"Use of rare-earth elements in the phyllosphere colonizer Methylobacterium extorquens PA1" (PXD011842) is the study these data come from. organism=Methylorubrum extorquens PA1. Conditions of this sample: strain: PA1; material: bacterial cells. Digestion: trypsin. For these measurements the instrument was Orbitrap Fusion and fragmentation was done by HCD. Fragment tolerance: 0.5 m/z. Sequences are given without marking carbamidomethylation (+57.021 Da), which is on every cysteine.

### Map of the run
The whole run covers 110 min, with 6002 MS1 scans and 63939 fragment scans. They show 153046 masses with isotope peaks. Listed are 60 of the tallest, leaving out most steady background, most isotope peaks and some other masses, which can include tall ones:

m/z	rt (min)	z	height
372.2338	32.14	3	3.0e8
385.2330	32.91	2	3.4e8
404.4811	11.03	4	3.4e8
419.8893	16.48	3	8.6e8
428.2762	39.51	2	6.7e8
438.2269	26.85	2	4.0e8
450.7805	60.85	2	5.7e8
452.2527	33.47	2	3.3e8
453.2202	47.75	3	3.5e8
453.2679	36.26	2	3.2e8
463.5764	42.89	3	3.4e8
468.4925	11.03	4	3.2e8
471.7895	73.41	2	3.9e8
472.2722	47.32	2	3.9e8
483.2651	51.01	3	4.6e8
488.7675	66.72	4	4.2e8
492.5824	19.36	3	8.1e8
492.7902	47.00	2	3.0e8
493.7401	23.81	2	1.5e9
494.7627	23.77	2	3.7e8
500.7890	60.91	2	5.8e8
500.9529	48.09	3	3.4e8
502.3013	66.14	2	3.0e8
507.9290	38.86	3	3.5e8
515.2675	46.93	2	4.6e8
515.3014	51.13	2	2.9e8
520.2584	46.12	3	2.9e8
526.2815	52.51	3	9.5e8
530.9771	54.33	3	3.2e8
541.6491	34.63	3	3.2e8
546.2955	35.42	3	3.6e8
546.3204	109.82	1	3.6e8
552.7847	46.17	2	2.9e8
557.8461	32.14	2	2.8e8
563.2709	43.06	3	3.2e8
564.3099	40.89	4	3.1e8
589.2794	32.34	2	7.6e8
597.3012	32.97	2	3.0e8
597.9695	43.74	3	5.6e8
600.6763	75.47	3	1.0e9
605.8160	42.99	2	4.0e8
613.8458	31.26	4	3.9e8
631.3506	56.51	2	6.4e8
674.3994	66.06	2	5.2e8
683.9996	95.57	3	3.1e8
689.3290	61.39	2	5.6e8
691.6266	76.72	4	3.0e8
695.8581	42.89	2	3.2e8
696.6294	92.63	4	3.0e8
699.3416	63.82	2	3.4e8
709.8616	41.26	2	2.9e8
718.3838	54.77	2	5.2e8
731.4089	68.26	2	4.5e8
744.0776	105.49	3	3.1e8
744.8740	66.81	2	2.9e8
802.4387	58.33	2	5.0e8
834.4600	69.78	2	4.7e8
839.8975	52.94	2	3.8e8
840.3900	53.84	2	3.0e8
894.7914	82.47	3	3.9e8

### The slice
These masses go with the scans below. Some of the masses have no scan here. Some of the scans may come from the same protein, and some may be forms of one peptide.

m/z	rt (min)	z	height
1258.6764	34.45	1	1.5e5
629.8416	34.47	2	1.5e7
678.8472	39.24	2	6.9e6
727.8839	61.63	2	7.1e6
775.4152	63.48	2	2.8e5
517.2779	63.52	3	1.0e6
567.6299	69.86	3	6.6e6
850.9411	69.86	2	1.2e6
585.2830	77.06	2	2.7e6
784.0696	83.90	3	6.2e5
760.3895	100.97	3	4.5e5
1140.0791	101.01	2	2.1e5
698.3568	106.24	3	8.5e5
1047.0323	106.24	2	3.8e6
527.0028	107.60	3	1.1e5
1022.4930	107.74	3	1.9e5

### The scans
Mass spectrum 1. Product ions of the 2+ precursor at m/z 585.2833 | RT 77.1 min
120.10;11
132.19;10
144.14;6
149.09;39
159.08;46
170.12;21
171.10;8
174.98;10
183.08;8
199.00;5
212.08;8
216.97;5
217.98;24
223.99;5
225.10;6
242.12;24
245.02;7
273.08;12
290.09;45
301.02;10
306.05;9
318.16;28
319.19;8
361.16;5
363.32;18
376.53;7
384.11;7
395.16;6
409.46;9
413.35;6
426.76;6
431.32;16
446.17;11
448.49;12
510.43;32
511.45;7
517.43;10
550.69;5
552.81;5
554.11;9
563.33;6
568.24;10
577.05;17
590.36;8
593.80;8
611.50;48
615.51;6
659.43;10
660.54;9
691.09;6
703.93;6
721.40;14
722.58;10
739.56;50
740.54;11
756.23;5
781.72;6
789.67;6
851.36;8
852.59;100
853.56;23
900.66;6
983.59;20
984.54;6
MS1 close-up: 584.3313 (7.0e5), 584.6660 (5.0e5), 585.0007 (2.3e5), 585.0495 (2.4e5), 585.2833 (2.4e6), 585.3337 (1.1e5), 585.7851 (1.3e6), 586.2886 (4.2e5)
Fragment assignments: y3 (363.32); y4 (510.43); y5 (611.50); y6 (739.56); y7 (852.59); y7^2+ (426.76); y8 (983.59); b2 (318.16); b3 (431.32); y6-H2O (721.40); b3-H2O (413.35); a2 (290.09); immonium F (120.10); y4 13C (511.45); y6 13C (740.54); y7 13C (853.56); y8 13C (984.54)
Suggested sequence: WMLQTFGMR 0.99

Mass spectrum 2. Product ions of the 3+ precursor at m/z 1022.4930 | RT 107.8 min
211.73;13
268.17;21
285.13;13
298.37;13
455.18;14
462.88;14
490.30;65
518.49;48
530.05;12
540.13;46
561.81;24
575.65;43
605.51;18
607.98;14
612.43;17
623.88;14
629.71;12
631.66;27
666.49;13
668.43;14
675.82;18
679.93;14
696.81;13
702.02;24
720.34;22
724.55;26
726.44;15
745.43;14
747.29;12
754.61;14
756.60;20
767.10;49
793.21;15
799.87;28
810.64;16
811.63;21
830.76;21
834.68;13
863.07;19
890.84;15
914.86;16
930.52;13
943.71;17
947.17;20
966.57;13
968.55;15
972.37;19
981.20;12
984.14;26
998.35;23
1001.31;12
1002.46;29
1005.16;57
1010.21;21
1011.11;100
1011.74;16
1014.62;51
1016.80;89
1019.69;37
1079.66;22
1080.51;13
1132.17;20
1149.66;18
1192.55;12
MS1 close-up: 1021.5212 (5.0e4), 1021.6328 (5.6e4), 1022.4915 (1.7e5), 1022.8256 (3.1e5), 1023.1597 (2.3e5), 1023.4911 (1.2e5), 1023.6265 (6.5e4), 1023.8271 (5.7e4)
Fragment assignments: y4 (490.30); y5 (605.51); y6 (720.34); y10 (1192.55); b6 (724.55); b7 (811.63); b8^2+ (455.18); b10^2+ (540.13); b11 (1149.66); b11^2+ (575.65); b15^2+ (767.10); y9 or y20^2+ (1079.66); p-H2O^3+ (1016.80)
Suggested sequence: VCHDVISPIGAIVNGLEVLEDDDDPSMR 0.90

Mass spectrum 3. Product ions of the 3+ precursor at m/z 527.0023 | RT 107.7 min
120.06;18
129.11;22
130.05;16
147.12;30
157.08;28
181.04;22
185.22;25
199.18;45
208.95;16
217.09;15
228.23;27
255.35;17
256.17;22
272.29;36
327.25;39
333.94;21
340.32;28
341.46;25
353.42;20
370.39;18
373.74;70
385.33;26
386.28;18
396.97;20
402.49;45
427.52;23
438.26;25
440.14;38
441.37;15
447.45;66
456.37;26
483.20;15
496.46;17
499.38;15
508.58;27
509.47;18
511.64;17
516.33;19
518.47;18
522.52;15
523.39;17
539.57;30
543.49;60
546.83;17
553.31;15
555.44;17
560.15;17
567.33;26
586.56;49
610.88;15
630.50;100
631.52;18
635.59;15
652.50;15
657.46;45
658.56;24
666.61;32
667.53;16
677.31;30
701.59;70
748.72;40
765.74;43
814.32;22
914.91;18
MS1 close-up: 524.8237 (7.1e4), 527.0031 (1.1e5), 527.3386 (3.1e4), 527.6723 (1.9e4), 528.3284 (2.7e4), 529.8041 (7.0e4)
Fragment assignments: y2 (272.29); y3 (385.33); y4 (456.37); y5 (543.49); y6 (630.50); y7 (701.59); y13^2+ (677.31); b3 (340.32); b6 (666.61); b7 (765.74); b8^2+ (440.14); a2 (199.18); y6 13C (631.52); b6 13C (667.53)
Suggested sequence: LLLNLVVIASSAIPR 0.99

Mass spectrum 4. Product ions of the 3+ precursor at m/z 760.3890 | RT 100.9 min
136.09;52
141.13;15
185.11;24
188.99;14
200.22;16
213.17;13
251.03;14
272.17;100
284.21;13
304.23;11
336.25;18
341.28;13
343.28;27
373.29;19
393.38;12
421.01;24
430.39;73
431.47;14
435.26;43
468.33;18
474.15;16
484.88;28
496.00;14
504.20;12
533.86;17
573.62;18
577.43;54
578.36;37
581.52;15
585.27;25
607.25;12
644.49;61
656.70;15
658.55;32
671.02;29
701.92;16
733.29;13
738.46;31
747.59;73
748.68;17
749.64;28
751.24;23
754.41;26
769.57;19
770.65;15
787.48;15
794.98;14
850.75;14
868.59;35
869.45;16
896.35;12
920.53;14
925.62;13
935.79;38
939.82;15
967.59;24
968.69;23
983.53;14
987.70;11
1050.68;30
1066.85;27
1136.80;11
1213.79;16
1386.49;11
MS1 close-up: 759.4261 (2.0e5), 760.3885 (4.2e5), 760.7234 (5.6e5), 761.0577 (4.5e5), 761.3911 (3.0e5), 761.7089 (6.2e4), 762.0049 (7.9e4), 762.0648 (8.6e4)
Fragment assignments: y2 (272.17); y3 (343.28); y4 (430.39); y5 (577.43); y7 (747.59); y9 (935.79); y9^2+ (468.33); y10 (1050.68); y11 (1213.79); b2 (185.11); b4 (341.28); b9 (769.57); b10 (868.59); b11 (967.59); b12 (1066.85); b12^2+ (533.86); b19^2+ (925.62); immonium Y (136.09); y4 13C (431.47); y7 13C (748.68); b10 13C (869.45)
Suggested sequence: ALGVGDGAQVVVYDGMGLFSAPR 0.99

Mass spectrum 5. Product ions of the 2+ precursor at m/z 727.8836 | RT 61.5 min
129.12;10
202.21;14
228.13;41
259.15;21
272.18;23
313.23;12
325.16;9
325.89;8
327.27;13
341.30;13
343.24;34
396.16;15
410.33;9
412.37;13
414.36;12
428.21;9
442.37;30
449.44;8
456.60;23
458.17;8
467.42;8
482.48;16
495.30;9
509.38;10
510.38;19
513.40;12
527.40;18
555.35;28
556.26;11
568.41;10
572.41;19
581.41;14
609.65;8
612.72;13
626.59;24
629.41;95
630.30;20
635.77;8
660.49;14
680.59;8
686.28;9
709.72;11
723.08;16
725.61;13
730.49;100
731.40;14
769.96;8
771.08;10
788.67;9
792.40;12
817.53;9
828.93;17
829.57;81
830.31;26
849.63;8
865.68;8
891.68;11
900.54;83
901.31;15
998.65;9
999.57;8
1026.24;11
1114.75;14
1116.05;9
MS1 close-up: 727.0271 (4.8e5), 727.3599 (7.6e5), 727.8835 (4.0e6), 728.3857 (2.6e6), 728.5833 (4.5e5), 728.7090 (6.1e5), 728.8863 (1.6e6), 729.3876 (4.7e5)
Fragment assignments: y2 (272.18); y3 (343.24); y4 (458.17); y6 (572.41); y7 (629.41); y8 (730.49); y9 (829.57); y10 (900.54); y12 (1114.75); b3 (228.13); b4 (341.30); b6 (555.35); b7 (626.59); b8 (725.61); b10-H2O (865.68); a4 (313.23); a6 (527.40); b6 13C (556.26); y7 13C (630.30); y8 13C (731.40)
Suggested sequence: GGLIDVAVTGGGDAPR 0.99

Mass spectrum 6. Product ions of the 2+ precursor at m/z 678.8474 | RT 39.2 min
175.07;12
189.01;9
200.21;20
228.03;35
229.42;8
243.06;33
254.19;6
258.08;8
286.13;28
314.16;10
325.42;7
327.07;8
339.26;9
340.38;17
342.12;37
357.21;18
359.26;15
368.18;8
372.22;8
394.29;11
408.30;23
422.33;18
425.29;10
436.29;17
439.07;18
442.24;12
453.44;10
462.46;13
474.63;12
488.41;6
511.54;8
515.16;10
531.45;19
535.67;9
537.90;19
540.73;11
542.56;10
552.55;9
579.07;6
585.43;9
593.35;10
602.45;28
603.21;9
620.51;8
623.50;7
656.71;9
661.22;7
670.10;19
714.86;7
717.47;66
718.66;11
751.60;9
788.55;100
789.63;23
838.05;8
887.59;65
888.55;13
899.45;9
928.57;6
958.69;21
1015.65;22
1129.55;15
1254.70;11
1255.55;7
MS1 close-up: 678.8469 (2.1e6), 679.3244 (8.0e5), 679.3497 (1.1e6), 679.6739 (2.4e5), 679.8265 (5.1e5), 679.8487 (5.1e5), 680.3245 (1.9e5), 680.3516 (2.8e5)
Fragment assignments: y5 (531.45); y6 (602.45); y7 (717.47); y8 (788.55); y9 (887.59); y10 (958.69); y11 (1015.65); y12 (1129.55); b3 (342.12); y6-NH3 (585.43); b3-NH3 (325.42); b7-NH3 (623.50); a2 (200.21); y3 or y7^2+ (359.26); p-H2O^2+ (670.10); y7 13C (718.66); y8 13C (789.63); y9 13C (888.55)
Suggested sequence: LNNGAVADAGDIAR 0.99

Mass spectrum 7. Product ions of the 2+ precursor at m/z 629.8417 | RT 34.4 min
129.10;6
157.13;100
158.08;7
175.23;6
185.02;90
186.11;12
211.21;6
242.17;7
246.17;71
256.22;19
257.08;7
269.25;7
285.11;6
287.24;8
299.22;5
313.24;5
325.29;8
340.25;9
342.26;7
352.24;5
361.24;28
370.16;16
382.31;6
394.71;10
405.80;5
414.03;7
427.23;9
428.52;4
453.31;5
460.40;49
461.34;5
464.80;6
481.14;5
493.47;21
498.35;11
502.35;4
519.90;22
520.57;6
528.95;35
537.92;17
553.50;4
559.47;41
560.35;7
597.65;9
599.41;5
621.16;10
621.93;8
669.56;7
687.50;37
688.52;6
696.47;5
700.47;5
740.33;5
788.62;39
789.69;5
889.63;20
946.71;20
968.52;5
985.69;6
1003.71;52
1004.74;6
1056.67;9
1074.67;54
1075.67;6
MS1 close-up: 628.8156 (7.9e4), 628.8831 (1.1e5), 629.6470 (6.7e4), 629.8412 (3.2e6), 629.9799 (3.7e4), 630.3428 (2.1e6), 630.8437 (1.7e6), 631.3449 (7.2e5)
Fragment assignments: y1 (175.23); y2 (246.17); y3 (361.24); y4 (460.40); y5 (559.47); y6 (687.50); y7 (788.62); y7^2+ (394.71); y8 (889.63); y9 (946.71); y10 (1003.71); y10^2+ (502.35); y11 (1074.67); y11^2+ (537.92); b2 (185.02); b3 (256.22); b4 (313.24); b5 (370.16); b8 (700.47); y6-H2O (669.56); y10-H2O^2+ (493.47); b5-H2O (352.24); b6-H2O (453.31); a5 (342.26); a2 or y1-H2O (157.13); y11-H2O or a12 (1056.67); p-H2O^2+ (621.16); y4 13C (461.34); y5 13C (560.35); y6 13C (688.52); y7 13C (789.69); y10 13C (1004.74); y11 13C (1075.67)
Suggested sequence: ALAGGTTQVVDAR 0.99

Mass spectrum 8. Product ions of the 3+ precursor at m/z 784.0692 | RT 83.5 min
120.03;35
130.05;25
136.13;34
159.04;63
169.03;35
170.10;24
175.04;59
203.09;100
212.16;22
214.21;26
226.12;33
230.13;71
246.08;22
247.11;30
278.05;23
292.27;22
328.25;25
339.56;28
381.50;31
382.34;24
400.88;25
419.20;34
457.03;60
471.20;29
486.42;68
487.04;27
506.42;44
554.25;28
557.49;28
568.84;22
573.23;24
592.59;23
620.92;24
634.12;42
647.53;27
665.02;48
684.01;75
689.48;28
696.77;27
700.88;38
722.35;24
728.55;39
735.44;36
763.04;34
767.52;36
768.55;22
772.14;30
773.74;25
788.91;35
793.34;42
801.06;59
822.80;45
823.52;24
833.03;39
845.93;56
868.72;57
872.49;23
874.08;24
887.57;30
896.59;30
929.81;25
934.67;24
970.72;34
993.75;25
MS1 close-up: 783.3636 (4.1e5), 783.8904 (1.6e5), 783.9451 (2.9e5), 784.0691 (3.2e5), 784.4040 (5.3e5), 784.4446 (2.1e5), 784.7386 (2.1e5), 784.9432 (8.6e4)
Fragment assignments: no assignments
Suggested sequence: no confident match

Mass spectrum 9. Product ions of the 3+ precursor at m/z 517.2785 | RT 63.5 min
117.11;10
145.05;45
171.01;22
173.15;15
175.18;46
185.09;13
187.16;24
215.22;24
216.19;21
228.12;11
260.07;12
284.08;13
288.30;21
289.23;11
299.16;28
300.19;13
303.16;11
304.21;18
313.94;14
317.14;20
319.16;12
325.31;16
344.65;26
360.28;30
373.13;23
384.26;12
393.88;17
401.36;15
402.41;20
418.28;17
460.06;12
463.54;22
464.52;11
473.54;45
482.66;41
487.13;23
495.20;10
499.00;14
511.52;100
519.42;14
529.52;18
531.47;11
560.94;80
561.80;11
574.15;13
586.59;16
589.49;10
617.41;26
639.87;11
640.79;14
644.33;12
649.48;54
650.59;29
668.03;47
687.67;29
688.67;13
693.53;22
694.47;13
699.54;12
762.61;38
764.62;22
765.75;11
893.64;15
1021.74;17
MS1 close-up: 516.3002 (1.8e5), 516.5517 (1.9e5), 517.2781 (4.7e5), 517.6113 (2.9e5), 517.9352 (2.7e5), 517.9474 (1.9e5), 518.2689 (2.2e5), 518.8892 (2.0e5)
Fragment assignments: y1 (175.18); y2 (303.16); y6 (649.48); y6^2+ (325.31); y7 (762.61); y8 (893.64); y9^2+ (482.66); y10 (1021.74); y11^2+ (560.94); y12^2+ (617.41); y13^2+ (668.03); b2 (145.05); b4 (317.14); b6 (529.52); b7 (586.59); a2 (117.11); y6 13C (650.59)
Suggested sequence: SGATIVGAMLMGASKR 0.99

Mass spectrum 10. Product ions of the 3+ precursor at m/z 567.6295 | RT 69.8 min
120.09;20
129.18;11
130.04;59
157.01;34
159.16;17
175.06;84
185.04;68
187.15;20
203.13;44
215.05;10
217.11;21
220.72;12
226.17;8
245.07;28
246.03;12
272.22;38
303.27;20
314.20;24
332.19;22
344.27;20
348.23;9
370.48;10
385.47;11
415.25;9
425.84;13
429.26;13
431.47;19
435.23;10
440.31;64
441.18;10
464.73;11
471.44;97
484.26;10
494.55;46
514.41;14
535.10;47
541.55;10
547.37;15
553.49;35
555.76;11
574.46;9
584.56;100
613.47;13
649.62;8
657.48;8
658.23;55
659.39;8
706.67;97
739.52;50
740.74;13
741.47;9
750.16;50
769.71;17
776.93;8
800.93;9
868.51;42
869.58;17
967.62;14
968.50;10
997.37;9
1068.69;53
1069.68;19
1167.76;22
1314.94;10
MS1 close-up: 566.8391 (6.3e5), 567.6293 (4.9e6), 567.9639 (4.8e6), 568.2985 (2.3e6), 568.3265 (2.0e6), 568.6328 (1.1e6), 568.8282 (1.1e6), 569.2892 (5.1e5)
Fragment assignments: y2 (303.27); y3 (440.31); y3^2+ (220.72); y4 (553.49); y5 (739.52); y5^2+ (370.48); y6 (868.51); y7 (967.62); y7^2+ (484.26); y8 (1068.69); y8^2+ (535.10); y9 (1167.76); y9^2+ (584.56); y10^2+ (658.23); y11^2+ (706.67); y11^3+ (471.44); y12^2+ (750.16); b2 (203.13); b3-H2O (272.22); y1 or a2 (175.06); immonium F (120.09); immonium W (159.16); y3 13C (441.18); y6 13C (869.58); y7 13C (968.50); y8 13C (1069.68)
Suggested sequence: TTSPFVTVEWLHQR 0.99

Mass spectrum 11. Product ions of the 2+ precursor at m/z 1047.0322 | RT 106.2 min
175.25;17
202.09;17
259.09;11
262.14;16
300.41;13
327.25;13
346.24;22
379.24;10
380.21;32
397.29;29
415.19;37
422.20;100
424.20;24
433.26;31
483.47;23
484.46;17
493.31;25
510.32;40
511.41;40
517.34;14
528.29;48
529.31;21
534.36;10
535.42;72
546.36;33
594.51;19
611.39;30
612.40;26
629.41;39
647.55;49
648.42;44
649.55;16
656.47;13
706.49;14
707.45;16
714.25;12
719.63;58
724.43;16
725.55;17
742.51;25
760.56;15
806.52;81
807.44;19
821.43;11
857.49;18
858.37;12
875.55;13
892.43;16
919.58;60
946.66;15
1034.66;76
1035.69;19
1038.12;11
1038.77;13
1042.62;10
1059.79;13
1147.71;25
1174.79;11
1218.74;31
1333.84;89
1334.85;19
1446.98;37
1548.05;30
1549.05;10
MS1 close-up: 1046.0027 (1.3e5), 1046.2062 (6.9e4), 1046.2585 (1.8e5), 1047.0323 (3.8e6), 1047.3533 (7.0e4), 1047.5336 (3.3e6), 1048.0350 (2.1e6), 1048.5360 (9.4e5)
Fragment assignments: y1 (175.25); y2 (262.14); y3 (422.20); y4 (535.42); y6 (719.63); y7 (806.52); y8 (919.58); y9 (1034.66); y10 (1147.71); y11 (1218.74); y12 (1333.84); y13 (1446.98); y14 (1548.05); b3 (259.09); b4 (346.24); b5 (433.26); b6 (546.36); b7 (647.55); b8 (760.56); b9 (875.55); b10 (946.66); b12 (1174.79); y4-H2O (517.34); b5-H2O (415.19); b6-H2O (528.29); b7-H2O (629.41); b8-H2O (742.51); b9-H2O (857.49); b11-NH3 (1042.62); p-H2O^2+ (1038.12); y7 13C (807.44); b9-H2O 13C (858.37); y9 13C (1035.69); y12 13C (1334.85); y14 13C (1549.05)
Suggested sequence: SGNSSLTLDALDLSALLCSR 0.99

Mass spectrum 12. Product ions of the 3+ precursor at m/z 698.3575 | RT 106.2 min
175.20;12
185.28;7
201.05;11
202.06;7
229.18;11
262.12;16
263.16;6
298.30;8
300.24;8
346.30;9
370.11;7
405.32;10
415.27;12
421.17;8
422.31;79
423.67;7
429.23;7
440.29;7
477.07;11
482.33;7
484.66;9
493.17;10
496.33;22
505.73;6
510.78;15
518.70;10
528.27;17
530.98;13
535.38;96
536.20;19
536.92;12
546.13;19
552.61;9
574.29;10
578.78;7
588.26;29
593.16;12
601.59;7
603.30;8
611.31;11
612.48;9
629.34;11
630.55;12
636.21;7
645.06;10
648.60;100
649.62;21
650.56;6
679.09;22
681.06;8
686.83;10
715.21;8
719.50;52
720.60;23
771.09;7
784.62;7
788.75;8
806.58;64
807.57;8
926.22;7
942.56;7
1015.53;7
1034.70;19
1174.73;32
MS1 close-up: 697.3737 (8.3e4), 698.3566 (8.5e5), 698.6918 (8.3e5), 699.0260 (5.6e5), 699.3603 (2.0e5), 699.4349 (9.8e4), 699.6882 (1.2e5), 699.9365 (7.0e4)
The same neutral mass as scan 11, at another charge and at about the same time. Recurring here: that scan's b12, y1, y2, y3, y4, y6, y7 and y9.
Fragment assignments: y1 (175.20); y2 (262.12); y3 (422.31); y4 (535.38); y5 (648.60); y6 (719.50); y7 (806.58); y9 (1034.70); y10^2+ (574.29); b4 (346.30); b12 (1174.73); b12^2+ (588.26); b5-H2O (415.27); b6-H2O (528.27); b7-H2O (629.34); b14-H2O^2+ (679.09); b16-H2O^2+ (771.09); y3-NH3 or a5 (405.32); y5-H2O or b7-NH3 (630.55); y4 13C (536.20); y5 13C (649.62); y6 13C (720.60); y7 13C (807.57)
Suggested sequence: SGNSSLTLDALDLSALLCSR 0.99

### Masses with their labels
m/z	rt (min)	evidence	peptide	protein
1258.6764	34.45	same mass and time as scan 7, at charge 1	ALAGGTTQVVDAR	3-mercaptopyruvate sulfurtransferase (B7KPP4)
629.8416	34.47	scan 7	ALAGGTTQVVDAR	3-mercaptopyruvate sulfurtransferase (B7KPP4)
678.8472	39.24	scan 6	LNNGAVADAGDIAR	3-mercaptopyruvate sulfurtransferase (B7KPP4)
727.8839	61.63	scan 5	GGLIDVAVTGGGDAPR	Histidine phosphotransferase ChpT C-terminal domain-containing protein (B7KUG6)
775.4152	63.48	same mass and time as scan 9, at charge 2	SGATIVGAMLMGASKR	uppP
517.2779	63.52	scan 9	SGATIVGAMLMGASKR	uppP
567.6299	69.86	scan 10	TTSPFVTVEWLHQR	3-mercaptopyruvate sulfurtransferase (B7KPP4)
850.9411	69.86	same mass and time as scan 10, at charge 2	TTSPFVTVEWLHQR	3-mercaptopyruvate sulfurtransferase (B7KPP4)
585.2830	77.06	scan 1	WMLQTFGMR	3-mercaptopyruvate sulfurtransferase (B7KPP4)
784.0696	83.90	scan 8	unassigned	-
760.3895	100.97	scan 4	ALGVGDGAQVVVYDGMGLFSAPR	3-mercaptopyruvate sulfurtransferase (B7KPP4)
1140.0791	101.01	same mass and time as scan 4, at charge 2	ALGVGDGAQVVVYDGMGLFSAPR	3-mercaptopyruvate sulfurtransferase (B7KPP4)
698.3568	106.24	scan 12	SGNSSLTLDALDLSALLCSR	Histidine phosphotransferase ChpT C-terminal domain-containing protein (B7KUG6)
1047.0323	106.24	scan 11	SGNSSLTLDALDLSALLCSR	Histidine phosphotransferase ChpT C-terminal domain-containing protein (B7KUG6)
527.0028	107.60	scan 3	LLLNLVVIASSAIPR	Histidine phosphotransferase ChpT C-terminal domain-containing protein (B7KUG6)
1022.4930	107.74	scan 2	VCHDVISPIGAIVNGLEVLEDDDDPSMR	Histidine phosphotransferase ChpT C-terminal domain-containing protein (B7KUG6)

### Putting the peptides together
- Scans 1, 4, 6, 7 and 10: 5 peptides of 3-mercaptopyruvate sulfurtransferase (Mchl_2791, B7KPP4, Methylorubrum extorquens). These scans cover residues 2-15, 80-102, 105-113 and 149-175 of its 282 residues.
- Scans 2, 3, 5, 11 and 12: 4 peptides of Histidine phosphotransferase ChpT C-terminal domain-containing protein (Mchl_1808, B7KUG6, Methylorubrum extorquens). These scans cover residues 2-49 and 120-150 of its 246 residues.